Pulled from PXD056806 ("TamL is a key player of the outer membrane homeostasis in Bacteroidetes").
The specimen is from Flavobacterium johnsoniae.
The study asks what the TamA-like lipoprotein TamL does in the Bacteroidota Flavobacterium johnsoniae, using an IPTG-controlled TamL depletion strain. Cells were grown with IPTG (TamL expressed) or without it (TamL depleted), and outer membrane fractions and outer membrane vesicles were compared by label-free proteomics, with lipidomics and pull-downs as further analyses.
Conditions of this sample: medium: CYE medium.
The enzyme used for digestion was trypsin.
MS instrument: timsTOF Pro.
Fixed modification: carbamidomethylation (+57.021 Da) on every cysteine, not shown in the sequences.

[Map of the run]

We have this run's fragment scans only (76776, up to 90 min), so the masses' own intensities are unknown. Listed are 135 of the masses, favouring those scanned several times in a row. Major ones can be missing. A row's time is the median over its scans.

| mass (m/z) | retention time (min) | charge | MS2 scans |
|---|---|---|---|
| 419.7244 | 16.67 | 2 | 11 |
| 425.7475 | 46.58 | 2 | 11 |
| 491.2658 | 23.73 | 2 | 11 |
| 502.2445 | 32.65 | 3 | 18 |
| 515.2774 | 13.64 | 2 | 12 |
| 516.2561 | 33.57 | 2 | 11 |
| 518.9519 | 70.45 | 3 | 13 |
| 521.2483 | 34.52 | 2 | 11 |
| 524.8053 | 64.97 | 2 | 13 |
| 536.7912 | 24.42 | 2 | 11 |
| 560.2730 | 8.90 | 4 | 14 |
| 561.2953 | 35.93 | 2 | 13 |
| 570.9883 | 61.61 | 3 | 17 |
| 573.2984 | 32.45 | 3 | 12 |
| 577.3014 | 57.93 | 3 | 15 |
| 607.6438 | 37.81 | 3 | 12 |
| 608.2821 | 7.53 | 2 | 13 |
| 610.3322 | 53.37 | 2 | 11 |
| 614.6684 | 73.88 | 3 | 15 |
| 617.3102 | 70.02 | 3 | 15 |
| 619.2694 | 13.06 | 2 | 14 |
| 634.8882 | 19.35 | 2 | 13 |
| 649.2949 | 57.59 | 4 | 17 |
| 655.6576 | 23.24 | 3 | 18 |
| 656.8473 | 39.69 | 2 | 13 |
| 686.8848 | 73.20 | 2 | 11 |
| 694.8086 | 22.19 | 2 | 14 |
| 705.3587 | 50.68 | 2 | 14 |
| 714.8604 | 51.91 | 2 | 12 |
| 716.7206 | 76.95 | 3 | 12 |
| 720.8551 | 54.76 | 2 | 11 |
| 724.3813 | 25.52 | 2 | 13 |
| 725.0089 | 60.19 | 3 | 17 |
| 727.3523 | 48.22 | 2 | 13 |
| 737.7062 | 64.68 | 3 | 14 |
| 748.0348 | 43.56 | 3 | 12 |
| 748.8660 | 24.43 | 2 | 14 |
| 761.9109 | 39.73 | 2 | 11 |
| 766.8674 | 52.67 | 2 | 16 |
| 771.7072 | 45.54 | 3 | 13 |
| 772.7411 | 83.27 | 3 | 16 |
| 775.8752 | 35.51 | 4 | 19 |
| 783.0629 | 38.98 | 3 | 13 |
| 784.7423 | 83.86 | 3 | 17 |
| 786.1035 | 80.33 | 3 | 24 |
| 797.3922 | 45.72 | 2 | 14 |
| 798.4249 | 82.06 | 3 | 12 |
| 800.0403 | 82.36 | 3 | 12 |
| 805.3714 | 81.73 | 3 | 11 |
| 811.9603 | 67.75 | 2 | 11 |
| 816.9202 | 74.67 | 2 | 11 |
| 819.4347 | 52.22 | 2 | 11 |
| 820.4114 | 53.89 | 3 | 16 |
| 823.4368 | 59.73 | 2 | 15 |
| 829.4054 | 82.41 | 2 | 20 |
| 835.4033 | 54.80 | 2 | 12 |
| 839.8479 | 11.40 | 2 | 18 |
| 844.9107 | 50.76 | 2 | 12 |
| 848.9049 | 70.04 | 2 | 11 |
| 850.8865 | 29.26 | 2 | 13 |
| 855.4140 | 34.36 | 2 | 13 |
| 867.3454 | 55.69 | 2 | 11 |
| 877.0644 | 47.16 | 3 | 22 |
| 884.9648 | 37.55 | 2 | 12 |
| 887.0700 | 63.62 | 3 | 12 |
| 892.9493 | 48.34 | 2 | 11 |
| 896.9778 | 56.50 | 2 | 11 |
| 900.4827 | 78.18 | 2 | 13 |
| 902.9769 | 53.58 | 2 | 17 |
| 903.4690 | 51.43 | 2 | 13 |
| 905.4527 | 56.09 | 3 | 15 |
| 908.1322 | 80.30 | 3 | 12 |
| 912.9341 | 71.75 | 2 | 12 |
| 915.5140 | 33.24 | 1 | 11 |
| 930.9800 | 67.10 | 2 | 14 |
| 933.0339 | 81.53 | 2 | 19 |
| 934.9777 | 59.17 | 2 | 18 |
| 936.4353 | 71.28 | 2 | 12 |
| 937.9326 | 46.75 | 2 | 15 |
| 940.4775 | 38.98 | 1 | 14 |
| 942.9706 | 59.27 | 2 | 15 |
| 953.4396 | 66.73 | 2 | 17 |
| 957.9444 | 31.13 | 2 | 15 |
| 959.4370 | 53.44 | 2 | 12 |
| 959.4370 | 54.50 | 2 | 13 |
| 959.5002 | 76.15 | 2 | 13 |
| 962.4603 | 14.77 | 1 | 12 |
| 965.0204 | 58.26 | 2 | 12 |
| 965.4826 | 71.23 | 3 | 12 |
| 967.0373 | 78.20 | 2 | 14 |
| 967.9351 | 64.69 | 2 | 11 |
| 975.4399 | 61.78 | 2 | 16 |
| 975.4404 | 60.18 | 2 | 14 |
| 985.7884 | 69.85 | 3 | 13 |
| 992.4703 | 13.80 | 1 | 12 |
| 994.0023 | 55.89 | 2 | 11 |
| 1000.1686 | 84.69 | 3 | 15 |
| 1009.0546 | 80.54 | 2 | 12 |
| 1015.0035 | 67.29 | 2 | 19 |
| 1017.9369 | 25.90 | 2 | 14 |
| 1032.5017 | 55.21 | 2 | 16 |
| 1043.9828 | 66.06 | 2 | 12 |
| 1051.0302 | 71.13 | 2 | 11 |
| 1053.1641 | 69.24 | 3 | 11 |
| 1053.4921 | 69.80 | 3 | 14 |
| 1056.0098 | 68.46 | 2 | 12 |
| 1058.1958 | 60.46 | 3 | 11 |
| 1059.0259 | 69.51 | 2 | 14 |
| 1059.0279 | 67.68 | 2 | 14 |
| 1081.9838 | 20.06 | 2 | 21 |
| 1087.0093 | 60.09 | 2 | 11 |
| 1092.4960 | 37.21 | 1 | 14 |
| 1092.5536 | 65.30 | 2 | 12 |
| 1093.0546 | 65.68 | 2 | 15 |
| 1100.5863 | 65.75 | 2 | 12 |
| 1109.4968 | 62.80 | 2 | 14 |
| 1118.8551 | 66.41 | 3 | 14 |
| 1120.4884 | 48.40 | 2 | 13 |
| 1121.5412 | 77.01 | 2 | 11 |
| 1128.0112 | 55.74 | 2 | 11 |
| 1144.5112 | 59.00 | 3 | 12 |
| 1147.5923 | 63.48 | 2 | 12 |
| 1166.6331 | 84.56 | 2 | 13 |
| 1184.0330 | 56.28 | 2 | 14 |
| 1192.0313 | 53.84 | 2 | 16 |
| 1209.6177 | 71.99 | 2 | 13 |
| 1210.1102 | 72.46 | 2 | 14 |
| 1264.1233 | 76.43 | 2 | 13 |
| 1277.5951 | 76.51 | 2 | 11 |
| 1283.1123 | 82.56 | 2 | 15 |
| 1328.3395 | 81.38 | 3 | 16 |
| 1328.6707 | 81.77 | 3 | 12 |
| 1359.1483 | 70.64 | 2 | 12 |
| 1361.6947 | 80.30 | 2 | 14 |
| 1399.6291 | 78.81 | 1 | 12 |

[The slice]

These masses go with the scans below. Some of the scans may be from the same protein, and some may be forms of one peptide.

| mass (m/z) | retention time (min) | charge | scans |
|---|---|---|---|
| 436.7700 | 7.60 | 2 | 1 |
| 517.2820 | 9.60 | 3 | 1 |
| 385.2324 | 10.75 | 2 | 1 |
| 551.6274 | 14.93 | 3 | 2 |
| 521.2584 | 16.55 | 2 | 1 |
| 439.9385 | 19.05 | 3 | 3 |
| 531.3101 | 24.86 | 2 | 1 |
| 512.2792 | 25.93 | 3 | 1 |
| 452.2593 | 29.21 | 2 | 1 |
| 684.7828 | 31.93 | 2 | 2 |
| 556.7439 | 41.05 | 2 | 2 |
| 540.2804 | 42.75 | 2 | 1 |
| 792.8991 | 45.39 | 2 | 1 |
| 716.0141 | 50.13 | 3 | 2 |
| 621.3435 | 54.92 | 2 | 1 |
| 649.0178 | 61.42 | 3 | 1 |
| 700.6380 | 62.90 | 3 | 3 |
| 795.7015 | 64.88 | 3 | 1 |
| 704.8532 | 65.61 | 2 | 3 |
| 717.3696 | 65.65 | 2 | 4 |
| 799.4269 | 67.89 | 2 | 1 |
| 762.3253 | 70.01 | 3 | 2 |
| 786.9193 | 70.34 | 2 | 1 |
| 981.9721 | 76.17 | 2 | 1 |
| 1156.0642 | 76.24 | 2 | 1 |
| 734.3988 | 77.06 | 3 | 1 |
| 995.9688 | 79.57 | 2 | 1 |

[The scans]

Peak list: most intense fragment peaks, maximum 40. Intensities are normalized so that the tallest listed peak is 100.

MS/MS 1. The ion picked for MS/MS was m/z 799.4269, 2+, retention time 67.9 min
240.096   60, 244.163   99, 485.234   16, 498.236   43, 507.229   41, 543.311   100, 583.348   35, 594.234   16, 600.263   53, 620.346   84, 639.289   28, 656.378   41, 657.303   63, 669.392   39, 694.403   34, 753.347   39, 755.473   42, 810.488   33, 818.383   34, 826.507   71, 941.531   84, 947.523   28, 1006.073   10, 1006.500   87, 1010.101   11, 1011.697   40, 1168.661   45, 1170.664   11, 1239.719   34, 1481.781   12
Matched peaks:
mz,ion
244.163,y2
543.311,y5
755.473,y7
826.507,y8
941.531,y9
1168.661,y11
620.346,y12++
Top candidate: TADAANLDAVLIADPK
Confidence: probable
Also possible: none found
From: RNA methyltransferase, TrmH family (SAMN05444388_10638, A0A1M5PTA8)

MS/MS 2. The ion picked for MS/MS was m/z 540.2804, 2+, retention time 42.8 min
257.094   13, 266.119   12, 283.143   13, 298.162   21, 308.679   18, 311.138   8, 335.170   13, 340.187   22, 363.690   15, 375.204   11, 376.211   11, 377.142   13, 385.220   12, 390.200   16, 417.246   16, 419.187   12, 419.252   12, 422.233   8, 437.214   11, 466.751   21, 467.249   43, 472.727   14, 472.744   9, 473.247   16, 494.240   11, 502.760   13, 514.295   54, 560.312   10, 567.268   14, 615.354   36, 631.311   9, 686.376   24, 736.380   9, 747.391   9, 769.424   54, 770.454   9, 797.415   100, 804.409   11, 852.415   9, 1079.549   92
Matched peaks:
mz,ion
417.246,y3
514.295,y4
615.354,y5
686.376,y6
769.424,y7
385.220,y7++
466.751,y8++
311.138,b2
376.211,y7-H2O++
283.143,a2
1079.549,prec
340.187,internal PEI
Top candidate: FYT(-h2o)ATPEIR
Confidence: probable
Also possible: none found
From: DUF3575 domain-containing protein (Fjoh_3440, A5FEB5)

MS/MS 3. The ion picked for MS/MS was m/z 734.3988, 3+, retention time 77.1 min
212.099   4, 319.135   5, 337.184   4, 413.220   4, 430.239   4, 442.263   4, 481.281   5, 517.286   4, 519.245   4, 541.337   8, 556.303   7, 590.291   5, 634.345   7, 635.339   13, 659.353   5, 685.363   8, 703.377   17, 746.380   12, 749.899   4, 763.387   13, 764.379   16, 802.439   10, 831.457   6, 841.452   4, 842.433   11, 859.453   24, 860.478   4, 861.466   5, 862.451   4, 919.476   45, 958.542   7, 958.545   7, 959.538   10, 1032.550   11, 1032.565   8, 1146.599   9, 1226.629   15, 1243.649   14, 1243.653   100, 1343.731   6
Matched peaks:
mz,ion
634.345,y6
763.387,y7
862.451,y8
919.476,y9
1032.550,y10
1146.599,y11
1243.653,y12
749.899,y15++
319.135,b3
590.291,b6
703.377,b7
802.439,b8
859.453,b9
958.542,b10
1226.629,y12-NH3
685.363,b7-H2O
841.452,b9-H2O
842.433,b9-NH3
Top candidate: FNGVTALVGVPNIGVETSIGEK
Confidence: secure
Also possible: none found
From: DUF3575 domain-containing protein (Fjoh_3440, A5FEB5)

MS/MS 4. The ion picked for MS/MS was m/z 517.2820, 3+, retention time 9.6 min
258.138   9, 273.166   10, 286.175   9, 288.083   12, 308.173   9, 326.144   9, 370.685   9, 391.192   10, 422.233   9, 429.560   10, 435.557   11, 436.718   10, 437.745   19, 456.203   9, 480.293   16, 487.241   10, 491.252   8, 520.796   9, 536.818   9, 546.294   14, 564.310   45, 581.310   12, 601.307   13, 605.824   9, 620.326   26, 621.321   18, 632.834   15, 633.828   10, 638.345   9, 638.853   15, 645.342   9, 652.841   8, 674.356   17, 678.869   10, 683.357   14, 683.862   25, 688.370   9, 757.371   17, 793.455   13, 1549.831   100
Matched peaks:
mz,ion
620.326,y5
757.371,y6
520.796,y9++
564.310,y10++
632.834,y11++
683.357,y12++
286.175,b3
581.310,b6
793.455,b8
370.685,y6-NH3++
674.356,y12-H2O++
1549.831,prec
326.144,internal THS
Top candidate: ALTHSALVHKTDEK
Confidence: secure
Also possible: none found
From: Large ribosomal subunit protein bL35 (rpmI, A5FP03)

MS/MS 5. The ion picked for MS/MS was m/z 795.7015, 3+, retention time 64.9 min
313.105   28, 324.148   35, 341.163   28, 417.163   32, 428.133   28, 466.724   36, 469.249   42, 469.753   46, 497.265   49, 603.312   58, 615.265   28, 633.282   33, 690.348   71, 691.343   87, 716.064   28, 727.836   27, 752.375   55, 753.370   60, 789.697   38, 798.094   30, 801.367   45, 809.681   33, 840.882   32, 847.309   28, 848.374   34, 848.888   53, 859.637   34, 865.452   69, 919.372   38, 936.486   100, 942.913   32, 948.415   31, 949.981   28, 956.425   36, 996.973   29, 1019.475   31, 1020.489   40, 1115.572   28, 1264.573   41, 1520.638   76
Matched peaks:
mz,ion
603.312,y5
690.348,y6
466.724,y8++
1019.475,y9
1520.638,y14
324.148,b2
752.375,b6
865.452,b7
936.486,b8
497.265,b9++
848.374,b15++
956.425,b17++
801.367,y7-NH3
789.697,prec-H2O+++
Top candidate: HWSDLLLAGEDESNQSEVEAR
Confidence: secure
Also possible: none found
From: AMP-dependent synthetase and ligase (Fjoh_4728, A5FAN8)

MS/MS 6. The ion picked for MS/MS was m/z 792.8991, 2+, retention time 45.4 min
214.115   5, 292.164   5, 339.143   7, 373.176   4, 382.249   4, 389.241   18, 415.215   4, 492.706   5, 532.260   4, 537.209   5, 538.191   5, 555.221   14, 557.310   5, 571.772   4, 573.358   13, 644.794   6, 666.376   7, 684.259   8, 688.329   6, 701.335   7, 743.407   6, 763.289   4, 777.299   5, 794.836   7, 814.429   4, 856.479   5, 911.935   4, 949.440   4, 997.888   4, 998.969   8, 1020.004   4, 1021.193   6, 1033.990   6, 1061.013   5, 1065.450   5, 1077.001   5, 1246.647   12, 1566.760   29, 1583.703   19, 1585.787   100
Matched peaks:
mz,ion
389.241,y3
573.358,y5
1246.647,y11
339.143,b3
555.221,b5
684.259,b6
537.209,b5-H2O
538.191,b5-NH3
1065.450,b10-H2O
Top candidate: SNHSEEQVTALLEK
Confidence: probable
Also possible: none found
From: ATP-dependent DNA helicase RecQ (Fjoh_0137, A5FNN6)

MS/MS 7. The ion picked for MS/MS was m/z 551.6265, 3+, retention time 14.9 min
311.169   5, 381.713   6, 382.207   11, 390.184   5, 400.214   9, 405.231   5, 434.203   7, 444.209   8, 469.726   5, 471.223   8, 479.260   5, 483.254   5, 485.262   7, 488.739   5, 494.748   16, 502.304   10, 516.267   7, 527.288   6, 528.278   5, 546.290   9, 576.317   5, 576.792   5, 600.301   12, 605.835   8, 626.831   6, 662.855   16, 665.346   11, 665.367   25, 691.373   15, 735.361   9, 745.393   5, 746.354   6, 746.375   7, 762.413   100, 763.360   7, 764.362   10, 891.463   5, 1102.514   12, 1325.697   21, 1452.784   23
Matched peaks:
mz,ion
502.304,y4
665.367,y5
762.413,y6
381.713,y6++
527.288,y8++
662.855,y11++
1452.784,y12
444.209,b4
600.301,b6
763.360,b7
891.463,b8
745.393,y6-NH3
311.169,b3-H2O
Top candidate: AEKDGVYKPYVQQK
Confidence: secure
Also possible: none found
From: Putative metalloprotease (SAMN05444388_103210, A0A1M5KTU8)

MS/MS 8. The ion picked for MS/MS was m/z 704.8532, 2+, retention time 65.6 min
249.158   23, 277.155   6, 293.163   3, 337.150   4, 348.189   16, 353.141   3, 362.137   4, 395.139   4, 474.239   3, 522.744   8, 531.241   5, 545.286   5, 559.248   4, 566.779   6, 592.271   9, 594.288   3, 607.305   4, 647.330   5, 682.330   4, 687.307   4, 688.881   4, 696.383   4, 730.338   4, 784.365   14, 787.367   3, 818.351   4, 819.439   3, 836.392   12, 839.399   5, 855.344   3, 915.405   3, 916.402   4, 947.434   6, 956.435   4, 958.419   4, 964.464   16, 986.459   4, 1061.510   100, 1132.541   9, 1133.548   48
Matched peaks:
mz,ion
592.271,y5
836.392,y7
964.464,y8
1061.510,y9
1132.541,y10
566.779,y10++
277.155,b2
348.189,b3
947.434,y8-NH3
522.744,y9-NH3++
687.307,b6-NH3
249.158,a2
Top candidate: YIAPQMIENAMK
Confidence: probable
Also possible: none found
From: AMP-dependent synthetase and ligase (Fjoh_4728, A5FAN8)

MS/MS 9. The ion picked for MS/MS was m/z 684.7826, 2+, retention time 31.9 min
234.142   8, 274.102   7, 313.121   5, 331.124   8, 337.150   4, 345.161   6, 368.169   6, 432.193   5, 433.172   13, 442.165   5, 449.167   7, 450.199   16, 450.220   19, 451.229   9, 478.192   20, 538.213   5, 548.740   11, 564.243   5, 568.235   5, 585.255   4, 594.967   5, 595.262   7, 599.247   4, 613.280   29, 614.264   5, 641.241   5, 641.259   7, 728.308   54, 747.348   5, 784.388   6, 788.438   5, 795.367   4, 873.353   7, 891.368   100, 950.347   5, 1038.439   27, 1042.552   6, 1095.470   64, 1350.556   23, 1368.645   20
Matched peaks:
mz,ion
234.142,y2
450.220,y4
613.280,y5
728.308,y6
891.368,y7
1038.439,y8
1095.470,y9
274.102,b3
331.124,b4
478.192,b5
641.259,b6
595.262,y5-H2O
873.353,y7-H2O
450.199,a5
Top candidate: SGEGFYDYSESK
Confidence: secure
Also possible: none found
From: 3-hydroxybutyryl-CoA dehydrogenase (SAMN05444388_104130, A0A1M5MD39)

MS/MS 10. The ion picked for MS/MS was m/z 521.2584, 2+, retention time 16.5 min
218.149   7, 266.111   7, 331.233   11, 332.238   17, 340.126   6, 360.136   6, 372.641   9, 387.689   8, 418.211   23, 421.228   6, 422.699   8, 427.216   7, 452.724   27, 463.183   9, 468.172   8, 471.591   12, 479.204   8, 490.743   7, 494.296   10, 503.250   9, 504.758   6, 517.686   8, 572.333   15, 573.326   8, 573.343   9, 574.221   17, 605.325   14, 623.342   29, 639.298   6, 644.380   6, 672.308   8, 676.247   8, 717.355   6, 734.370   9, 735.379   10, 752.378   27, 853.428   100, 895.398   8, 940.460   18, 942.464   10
Matched peaks:
mz,ion
218.149,y2
331.233,y3
494.296,y4
623.342,y5
752.378,y6
853.428,y7
427.216,y7++
940.460,y8
895.398,b8
605.325,y5-H2O
734.370,y6-H2O
418.211,y7-H2O++
Top candidate: TSTEEYIAK
Confidence: secure
Also possible: none found
From: AMP-dependent synthetase and ligase (Fjoh_4728, A5FAN8)

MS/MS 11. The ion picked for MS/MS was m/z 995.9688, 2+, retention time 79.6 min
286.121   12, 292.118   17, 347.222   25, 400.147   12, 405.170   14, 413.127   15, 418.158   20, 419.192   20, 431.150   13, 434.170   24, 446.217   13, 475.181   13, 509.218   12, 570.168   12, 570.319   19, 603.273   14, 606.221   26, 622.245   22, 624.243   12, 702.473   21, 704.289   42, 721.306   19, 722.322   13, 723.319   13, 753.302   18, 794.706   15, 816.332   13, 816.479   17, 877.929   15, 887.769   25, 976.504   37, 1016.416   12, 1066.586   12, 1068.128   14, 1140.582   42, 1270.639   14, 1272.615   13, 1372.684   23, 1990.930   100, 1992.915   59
Matched peaks:
mz,ion
347.222,y3
816.479,y7
976.504,y8
1270.639,y10
418.158,b4
475.181,b5
622.245,b6
721.306,b7
400.147,b4-H2O
704.289,b7-NH3
419.192,internal DGFV
570.168,internal MYCD
Top candidate: NSTDGFVMYCDLLQSIK
Confidence: probable
Also possible: none found
From: Mechanosensitive ion channel (SAMN05444388_10437, A0A1M5M3Q8)

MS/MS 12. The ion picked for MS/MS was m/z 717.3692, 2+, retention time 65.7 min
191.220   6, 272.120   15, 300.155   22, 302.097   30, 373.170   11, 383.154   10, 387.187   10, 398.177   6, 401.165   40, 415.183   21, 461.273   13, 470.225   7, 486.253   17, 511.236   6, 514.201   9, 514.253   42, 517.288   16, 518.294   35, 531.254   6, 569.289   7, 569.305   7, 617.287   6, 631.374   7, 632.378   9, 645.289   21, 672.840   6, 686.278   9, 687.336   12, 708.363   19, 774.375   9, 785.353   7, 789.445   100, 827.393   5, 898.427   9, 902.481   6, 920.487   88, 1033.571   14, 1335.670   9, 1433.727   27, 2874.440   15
Matched peaks:
mz,ion
461.273,y4
518.294,y5
631.374,y6
789.445,y8
920.487,y9
1033.571,y10
517.288,y10++
272.120,b3
401.165,b4
514.253,b5
645.289,b6
902.481,y9-H2O
383.154,b4-H2O
785.353,b8-H2O
898.427,b9-H2O
373.170,a4
486.253,a5
708.363,prec-H2O++
1433.727,prec
300.155,internal GEL
302.097,internal DGE
415.183,internal DGEL
Top candidate: VDGELMASLGNSIK
Confidence: secure
Also possible: none found
From: GldL (gldL, Q5EGM4)

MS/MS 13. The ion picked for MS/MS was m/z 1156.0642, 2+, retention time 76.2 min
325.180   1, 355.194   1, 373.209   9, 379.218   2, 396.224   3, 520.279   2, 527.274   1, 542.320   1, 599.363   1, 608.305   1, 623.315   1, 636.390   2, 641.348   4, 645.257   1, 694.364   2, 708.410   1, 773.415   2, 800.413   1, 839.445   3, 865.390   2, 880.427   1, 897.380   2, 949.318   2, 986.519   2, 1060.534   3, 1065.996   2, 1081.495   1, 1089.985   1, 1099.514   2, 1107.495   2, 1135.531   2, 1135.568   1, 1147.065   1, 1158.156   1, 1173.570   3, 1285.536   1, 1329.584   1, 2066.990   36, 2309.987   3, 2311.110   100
Matched peaks:
mz,ion
373.209,y3
520.279,y4
880.427,y7
2066.990,y19
1099.514,y20++
839.445,b8
986.519,b9
355.194,y3-H2O
623.315,b6-NH3
694.364,b7-NH3
1147.065,prec-H2O++
2311.110,prec
396.224,internal PNIA
Top candidate: IMPNIAAQFGESATCISFPEK
Confidence: probable
Also possible: none found
From: Pyrroline-5-carboxylate reductase (proC, A0A1M5R6N8)

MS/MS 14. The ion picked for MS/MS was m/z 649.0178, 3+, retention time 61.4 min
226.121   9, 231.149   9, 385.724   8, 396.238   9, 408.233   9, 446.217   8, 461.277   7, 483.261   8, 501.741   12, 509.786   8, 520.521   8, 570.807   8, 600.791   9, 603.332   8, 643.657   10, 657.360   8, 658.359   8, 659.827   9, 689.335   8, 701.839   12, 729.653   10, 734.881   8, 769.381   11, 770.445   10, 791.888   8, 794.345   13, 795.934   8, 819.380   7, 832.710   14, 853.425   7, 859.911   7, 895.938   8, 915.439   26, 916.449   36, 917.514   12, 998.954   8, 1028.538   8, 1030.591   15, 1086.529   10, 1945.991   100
Matched peaks:
mz,ion
689.335,y6
915.439,y8
1028.538,y9
657.360,b6
770.445,b7
385.724,b7++
917.514,b8
1030.591,b9
Top candidate: LKENTAIFLPENGLEEK
Confidence: probable
Also possible: none found
From: Tyrosine--tRNA ligase (Fjoh_3386, A5FEG7)

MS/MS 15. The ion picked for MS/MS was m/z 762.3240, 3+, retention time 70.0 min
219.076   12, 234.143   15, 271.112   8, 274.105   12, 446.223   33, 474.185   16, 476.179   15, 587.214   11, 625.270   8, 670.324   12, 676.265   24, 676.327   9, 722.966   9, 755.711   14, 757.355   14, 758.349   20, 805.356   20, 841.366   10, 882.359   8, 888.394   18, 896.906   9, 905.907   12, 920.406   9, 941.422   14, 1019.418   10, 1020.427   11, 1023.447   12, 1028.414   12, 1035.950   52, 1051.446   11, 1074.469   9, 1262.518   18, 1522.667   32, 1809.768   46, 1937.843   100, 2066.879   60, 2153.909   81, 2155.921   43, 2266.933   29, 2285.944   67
Matched peaks:
mz,ion
234.143,y2
446.223,y4
670.324,y6
757.355,y7
888.394,y8
1019.418,y9
1262.518,y11
1522.667,y13
805.356,y14++
1809.768,y16
1937.843,y18
2066.879,y19
2153.909,y20
219.076,b2
476.179,b5
676.265,b7
1023.447,b10
587.214,b6-H2O
274.105,internal SEG
1020.427,y9 isotope
Top candidate: MSEGAEASFIDQMMSSHPDSK
Confidence: secure
Also possible: none found
From: Putative metalloprotease (SAMN05444388_103210, A0A1M5KTU8)

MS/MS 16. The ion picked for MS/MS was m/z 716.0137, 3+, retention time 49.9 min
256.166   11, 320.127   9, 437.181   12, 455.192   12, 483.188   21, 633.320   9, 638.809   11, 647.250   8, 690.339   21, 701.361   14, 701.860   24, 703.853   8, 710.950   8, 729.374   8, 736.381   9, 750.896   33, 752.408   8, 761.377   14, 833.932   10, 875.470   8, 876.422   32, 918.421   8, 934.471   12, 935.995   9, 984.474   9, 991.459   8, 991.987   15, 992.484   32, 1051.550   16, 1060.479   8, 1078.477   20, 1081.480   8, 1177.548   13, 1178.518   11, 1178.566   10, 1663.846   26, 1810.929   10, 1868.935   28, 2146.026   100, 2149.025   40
Matched peaks:
mz,ion
1051.550,y9
701.361,y13++
750.896,y14++
1663.846,y15
1810.929,y16
934.471,y17++
991.987,y18++
483.188,b4
991.459,b18-H2O++
455.192,a4
2146.026,prec
320.127,internal N(deam)GF
701.860,y13++ isotope
992.484,y18++ isotope
Top candidate: YN(deam)GFYVGGHVGADKYELQK
Confidence: probable
Also possible: none found
From: DUF3575 domain-containing protein (Fjoh_3440, A5FEB5)

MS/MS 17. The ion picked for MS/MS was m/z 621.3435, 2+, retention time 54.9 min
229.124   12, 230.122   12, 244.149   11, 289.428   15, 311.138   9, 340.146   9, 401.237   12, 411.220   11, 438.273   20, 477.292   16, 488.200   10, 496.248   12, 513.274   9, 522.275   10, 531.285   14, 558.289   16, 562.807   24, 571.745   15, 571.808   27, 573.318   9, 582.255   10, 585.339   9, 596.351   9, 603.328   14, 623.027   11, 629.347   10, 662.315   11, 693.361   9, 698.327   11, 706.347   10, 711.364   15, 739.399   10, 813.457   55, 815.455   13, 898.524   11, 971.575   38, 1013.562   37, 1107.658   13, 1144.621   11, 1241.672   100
Matched peaks:
mz,ion
438.273,y3
585.339,y4
813.457,y6
1013.562,y8
571.808,y9++
562.807,y9-H2O++
411.220,b4-H2O
1241.672,prec
Top candidate: VESLDLFYKK
Confidence: secure
Also possible: none found
From: Uncharacterized protein (Fjoh_0344, A5FN39)

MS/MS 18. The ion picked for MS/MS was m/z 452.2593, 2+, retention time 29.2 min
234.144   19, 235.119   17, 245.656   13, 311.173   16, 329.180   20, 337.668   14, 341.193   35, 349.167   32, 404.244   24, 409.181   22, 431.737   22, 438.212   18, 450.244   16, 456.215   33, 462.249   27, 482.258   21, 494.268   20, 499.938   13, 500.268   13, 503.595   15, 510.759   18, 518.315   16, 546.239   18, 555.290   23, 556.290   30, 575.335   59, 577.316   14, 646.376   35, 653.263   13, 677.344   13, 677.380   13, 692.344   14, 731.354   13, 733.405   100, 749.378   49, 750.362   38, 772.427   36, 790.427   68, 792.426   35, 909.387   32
Matched peaks:
mz,ion
234.144,y2
349.167,y3
462.249,y4
575.335,y5
646.376,y6
733.405,y7
790.427,y8
329.180,b4
772.427,y8-H2O
311.173,b4-H2O
Top candidate: IGSALIDSK
Confidence: secure
Also possible: none found
From: Putative metalloprotease (SAMN05444388_103210, A0A1M5KTU8)
Likely co-fragmented peptide: SKPHLNIGTIGHVDHGK (4+, m/z 453.24): y3 341.193, b4 450.244, y4 456.215, y6 692.344

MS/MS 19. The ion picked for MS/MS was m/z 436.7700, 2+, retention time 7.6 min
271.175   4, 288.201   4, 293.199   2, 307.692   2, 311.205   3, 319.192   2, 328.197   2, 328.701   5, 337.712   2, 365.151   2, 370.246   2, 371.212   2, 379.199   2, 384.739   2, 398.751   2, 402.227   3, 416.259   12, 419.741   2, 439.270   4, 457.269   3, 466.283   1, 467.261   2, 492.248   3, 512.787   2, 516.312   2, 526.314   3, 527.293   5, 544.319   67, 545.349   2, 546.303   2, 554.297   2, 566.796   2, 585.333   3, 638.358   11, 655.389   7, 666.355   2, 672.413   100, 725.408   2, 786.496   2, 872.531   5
Matched peaks:
mz,ion
288.201,y2
416.259,y3
544.319,y4
672.413,y5
457.269,b4
585.333,b5
271.175,y2-NH3
527.293,y4-NH3
655.389,y5-NH3
328.197,y5-NH3++
384.739,y6-NH3++
311.205,b3-H2O
439.270,b4-H2O
872.531,prec
370.246,internal IKQ
Top candidate: SIKQQLR
Confidence: secure
Also possible: none found
From: Large ribosomal subunit protein bL35 (rpmI, A5FP03)

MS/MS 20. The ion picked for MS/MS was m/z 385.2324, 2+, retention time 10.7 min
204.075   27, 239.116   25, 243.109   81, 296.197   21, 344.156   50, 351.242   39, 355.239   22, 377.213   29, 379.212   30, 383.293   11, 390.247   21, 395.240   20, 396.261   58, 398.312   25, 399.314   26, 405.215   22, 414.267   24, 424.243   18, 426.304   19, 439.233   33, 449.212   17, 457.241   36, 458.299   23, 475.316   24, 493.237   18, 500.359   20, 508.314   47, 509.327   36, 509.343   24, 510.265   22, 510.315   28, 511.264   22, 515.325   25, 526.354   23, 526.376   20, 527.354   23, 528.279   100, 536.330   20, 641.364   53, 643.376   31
Matched peaks:
mz,ion
243.109,y2
344.156,y3
457.241,y4
528.279,y5
641.364,y6
426.304,b4
527.354,b5
439.233,y4-H2O
510.265,y5-H2O
296.197,b3-NH3
509.343,b5-H2O
398.312,a4
Top candidate: KLALTHS
Confidence: secure
Also possible: none found
From: Large ribosomal subunit protein bL35 (rpmI, A5FP03)

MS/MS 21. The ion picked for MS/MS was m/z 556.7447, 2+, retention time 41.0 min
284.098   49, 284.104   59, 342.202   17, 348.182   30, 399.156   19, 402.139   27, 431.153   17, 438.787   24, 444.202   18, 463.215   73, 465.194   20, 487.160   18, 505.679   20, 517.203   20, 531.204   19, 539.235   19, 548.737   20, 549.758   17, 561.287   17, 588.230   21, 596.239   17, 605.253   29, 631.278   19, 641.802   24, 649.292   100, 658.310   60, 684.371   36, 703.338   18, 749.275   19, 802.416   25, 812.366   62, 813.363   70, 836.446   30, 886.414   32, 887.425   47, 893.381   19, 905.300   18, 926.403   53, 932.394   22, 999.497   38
Matched peaks:
mz,ion
348.182,y3
463.215,y4
649.292,y5
812.366,y6
926.403,y7
631.278,y5-H2O
284.104,b2-NH3
Top candidate: WNYWDSNK
Confidence: secure
Also possible: none found
From: DUF3575 domain-containing protein (Fjoh_3440, A5FEB5)
Likely co-fragmented peptide: LIDIYSSSSK (2+, m/z 556.79): b3 342.202, y6 658.310, y8 886.414, y9 999.497

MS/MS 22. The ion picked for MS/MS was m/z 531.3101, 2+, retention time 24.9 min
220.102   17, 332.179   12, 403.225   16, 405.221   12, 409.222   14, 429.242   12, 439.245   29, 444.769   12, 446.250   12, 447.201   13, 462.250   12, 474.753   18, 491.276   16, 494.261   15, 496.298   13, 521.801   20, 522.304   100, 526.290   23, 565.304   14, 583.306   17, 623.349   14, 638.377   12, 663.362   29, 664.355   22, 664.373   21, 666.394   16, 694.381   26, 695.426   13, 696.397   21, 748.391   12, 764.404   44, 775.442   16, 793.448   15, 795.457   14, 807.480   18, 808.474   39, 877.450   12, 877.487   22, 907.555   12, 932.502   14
Matched peaks:
mz,ion
526.290,y5
663.362,y6
332.179,y6++
764.404,y7
877.487,y8
439.245,y8++
623.349,b6
694.381,b7
807.480,b8
444.769,b9-H2O++
666.394,a7
522.304,prec-H2O++
Top candidate: LALTHSALVH
Confidence: secure
Also possible: none found
From: Large ribosomal subunit protein bL35 (rpmI, A5FP03)

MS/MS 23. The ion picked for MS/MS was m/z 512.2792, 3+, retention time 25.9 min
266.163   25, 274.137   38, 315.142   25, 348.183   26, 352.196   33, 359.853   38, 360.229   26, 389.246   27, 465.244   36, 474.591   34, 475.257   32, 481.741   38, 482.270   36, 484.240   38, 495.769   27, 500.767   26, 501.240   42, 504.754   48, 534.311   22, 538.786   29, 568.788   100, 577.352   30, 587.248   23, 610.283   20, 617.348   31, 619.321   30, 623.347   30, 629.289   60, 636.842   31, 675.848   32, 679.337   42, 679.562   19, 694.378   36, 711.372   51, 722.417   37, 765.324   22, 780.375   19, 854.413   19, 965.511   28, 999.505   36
Relative to scan 22, the neutral mass is about 473.21 Da heavier. The peaks in common include scan 22's b6 and b7. Moved by the same mass, divided by the ion's charge: scan 22's y5 to 999.505 (y9 here), y6++ to 568.788 (y10++ here), y8++ to 675.848 (y12++ here).
Matched peaks:
mz,ion
629.289,y5
315.142,y5++
999.505,y9
568.788,y10++
619.321,y11++
675.848,y12++
711.372,y13++
623.347,b6
694.378,b7
577.352,b11-H2O++
352.196,internal LTH
Top candidate: LALTHSALVHKTDE
Confidence: secure
Also possible: none found
From: Large ribosomal subunit protein bL35 (rpmI, A5FP03)

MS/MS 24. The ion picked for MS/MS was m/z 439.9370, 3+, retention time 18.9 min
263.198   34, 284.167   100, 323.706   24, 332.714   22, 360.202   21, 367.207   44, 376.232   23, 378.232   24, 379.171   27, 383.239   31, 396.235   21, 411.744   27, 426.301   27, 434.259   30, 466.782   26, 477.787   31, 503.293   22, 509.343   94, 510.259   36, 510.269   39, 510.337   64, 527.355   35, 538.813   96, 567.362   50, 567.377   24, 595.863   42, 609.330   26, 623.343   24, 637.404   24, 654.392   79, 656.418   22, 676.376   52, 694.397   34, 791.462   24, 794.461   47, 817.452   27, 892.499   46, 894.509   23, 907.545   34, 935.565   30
Relative to scan 20, this peptide measures about 548.34 Da heavier. Recurring here: scan 20's b4 and b5. Shifted by that mass: that scan's y2 to 791.462 (y7 here), y3 to 892.499 (y8 here).
Matched peaks:
mz,ion
284.167,y2
383.239,y3
567.362,y5
654.392,y6
791.462,y7
396.235,y7++
892.499,y8
503.293,y9++
538.813,y10++
426.301,b4
527.355,b5
332.714,b6++
376.232,b7++
411.744,b8++
935.565,b9
509.343,b5-H2O
510.337,b5-NH3
323.706,b6-H2O++
434.259,prec-NH3+++
Top candidate: KLALTHSALVHK
Confidence: secure
Also possible: none found
From: Large ribosomal subunit protein bL35 (rpmI, A5FP03)

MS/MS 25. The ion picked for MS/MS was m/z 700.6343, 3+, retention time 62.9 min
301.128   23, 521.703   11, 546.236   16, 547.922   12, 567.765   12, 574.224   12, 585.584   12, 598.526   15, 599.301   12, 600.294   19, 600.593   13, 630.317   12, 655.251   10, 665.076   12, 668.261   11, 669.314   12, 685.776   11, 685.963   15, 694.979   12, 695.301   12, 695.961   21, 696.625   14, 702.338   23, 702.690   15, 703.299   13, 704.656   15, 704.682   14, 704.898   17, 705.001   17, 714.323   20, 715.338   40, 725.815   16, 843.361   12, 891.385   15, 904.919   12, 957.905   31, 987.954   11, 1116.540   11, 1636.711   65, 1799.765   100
Matched peaks:
mz,ion
599.301,y5
714.323,y6
843.361,y7
567.765,y9++
725.815,y12++
1636.711,y13
546.236,y13+++
1799.765,y14
600.593,y14+++
301.128,b2
891.385,y14-H2O++
Top candidate: WNYWDSNKYEDGFGYR
Confidence: probable
Also possible: none found
From: DUF3575 domain-containing protein (Fjoh_3440, A5FEB5)

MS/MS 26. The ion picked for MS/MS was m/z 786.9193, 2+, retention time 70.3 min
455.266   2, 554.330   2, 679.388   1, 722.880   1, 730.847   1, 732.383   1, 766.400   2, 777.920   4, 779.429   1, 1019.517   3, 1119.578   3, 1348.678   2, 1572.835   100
Matched peaks:
mz,ion
1019.517,y8
722.880,y12++
554.330,b5
777.920,prec-H2O++
1572.835,prec
Top candidate: KSPQIVMCMPLLR
Confidence: uncertain
Also possible: none found
From: Tyrosine--tRNA ligase (Fjoh_3386, A5FEG7), if the peptide is right

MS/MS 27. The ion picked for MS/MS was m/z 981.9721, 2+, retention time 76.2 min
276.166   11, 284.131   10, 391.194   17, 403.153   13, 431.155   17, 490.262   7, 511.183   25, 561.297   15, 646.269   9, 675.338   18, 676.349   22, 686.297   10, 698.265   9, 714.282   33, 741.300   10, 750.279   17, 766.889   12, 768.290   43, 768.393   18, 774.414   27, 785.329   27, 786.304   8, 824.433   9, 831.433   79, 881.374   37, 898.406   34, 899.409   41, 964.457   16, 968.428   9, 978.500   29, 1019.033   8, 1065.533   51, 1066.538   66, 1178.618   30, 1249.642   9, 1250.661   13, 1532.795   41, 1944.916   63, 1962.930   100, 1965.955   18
Matched peaks:
mz,ion
391.194,y3
490.262,y4
898.406,y7
676.349,b6
1065.533,b9
881.374,y7-NH3
1962.930,prec
1066.538,b9 isotope
Top candidate: ERLGGYNKM(ox)NYMVSER
Confidence: uncertain
Also possible: none found
From: Retaining alpha-galactosidase (BKM63_14280, A0A1J7BSK5), if the peptide is right

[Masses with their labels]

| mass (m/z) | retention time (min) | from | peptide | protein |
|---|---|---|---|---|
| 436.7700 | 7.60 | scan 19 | SIKQQLR | rpmI |
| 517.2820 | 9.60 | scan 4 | ALTHSALVHKTDEK | rpmI |
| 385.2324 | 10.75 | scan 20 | KLALTHS | rpmI |
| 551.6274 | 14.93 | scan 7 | AEKDGVYKPYVQQK | Putative metalloprotease (A0A1M5KTU8) |
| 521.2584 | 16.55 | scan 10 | TSTEEYIAK | AMP-dependent synthetase and ligase (A5FAN8) |
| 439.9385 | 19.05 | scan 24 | KLALTHSALVHK | rpmI |
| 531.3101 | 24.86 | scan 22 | LALTHSALVH | rpmI |
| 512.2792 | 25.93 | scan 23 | LALTHSALVHKTDE | rpmI |
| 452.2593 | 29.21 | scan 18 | IGSALIDSK | Putative metalloprotease (A0A1M5KTU8) |
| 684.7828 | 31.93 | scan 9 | SGEGFYDYSESK | 3-hydroxybutyryl-CoA dehydrogenase (A0A1M5MD39) |
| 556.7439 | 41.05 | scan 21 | WNYWDSNK | DUF3575 domain-containing protein (A5FEB5) |
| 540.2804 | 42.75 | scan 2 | FYT(-h2o)ATPEIR | DUF3575 domain-containing protein (A5FEB5) |
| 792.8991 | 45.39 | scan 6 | SNHSEEQVTALLEK | ATP-dependent DNA helicase RecQ (A5FNN6) |
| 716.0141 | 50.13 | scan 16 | YN(deam)GFYVGGHVGADKYELQK | DUF3575 domain-containing protein (A5FEB5) |
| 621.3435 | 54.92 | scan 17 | VESLDLFYKK | Uncharacterized protein (A5FN39) |
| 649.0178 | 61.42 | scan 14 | LKENTAIFLPENGLEEK | Tyrosine--tRNA ligase (A5FEG7) |
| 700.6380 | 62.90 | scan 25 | WNYWDSNKYEDGFGYR | DUF3575 domain-containing protein (A5FEB5) |
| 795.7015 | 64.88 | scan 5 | HWSDLLLAGEDESNQSEVEAR | AMP-dependent synthetase and ligase (A5FAN8) |
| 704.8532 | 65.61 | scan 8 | YIAPQMIENAMK | AMP-dependent synthetase and ligase (A5FAN8) |
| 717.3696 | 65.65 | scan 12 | VDGELMASLGNSIK | gldL |
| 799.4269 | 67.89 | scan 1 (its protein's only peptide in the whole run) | TADAANLDAVLIADPK | RNA methyltransferase, TrmH family (A0A1M5PTA8) (rests on one peptide) |
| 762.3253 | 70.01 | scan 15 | MSEGAEASFIDQMMSSHPDSK | Putative metalloprotease (A0A1M5KTU8) |
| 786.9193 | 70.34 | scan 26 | KSPQIVMCMPLLR (uncertain) | Tyrosine--tRNA ligase (A5FEG7), if the peptide is right |
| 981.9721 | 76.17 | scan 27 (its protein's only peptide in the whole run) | ERLGGYNKM(ox)NYMVSER (uncertain) | Retaining alpha-galactosidase (A0A1J7BSK5), if the peptide is right (rests on one peptide) |
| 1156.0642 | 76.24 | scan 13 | IMPNIAAQFGESATCISFPEK | proC |
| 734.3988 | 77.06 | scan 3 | FNGVTALVGVPNIGVETSIGEK | DUF3575 domain-containing protein (A5FEB5) |
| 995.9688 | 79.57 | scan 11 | NSTDGFVMYCDLLQSIK | Mechanosensitive ion channel (A0A1M5M3Q8) |

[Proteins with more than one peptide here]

- Scans 2, 3, 16, 21 and 25: 5 peptides of DUF3575 domain-containing protein (Fjoh_3440, A5FEB5). These scans cover residues 24-45, 68-76 and 83-117 of its 184 residues.
- Scans 4, 19, 20, 22, 23 and 24: 6 peptides of Large ribosomal subunit protein bL35 (rpmI, A5FP03). These scans cover residues 41-63 of its 65 residues.
- Scans 5, 8 and 10: 3 peptides of AMP-dependent synthetase and ligase (Fjoh_4728, A5FAN8). These scans cover residues 35-43, 146-166 and 464-475 of its 592 residues.
- Scans 7, 15 and 18: 3 peptides of Putative metalloprotease (SAMN05444388_103210, A0A1M5KTU8). These scans cover residues 177-185, 222-242 and 252-265 of its 290 residues.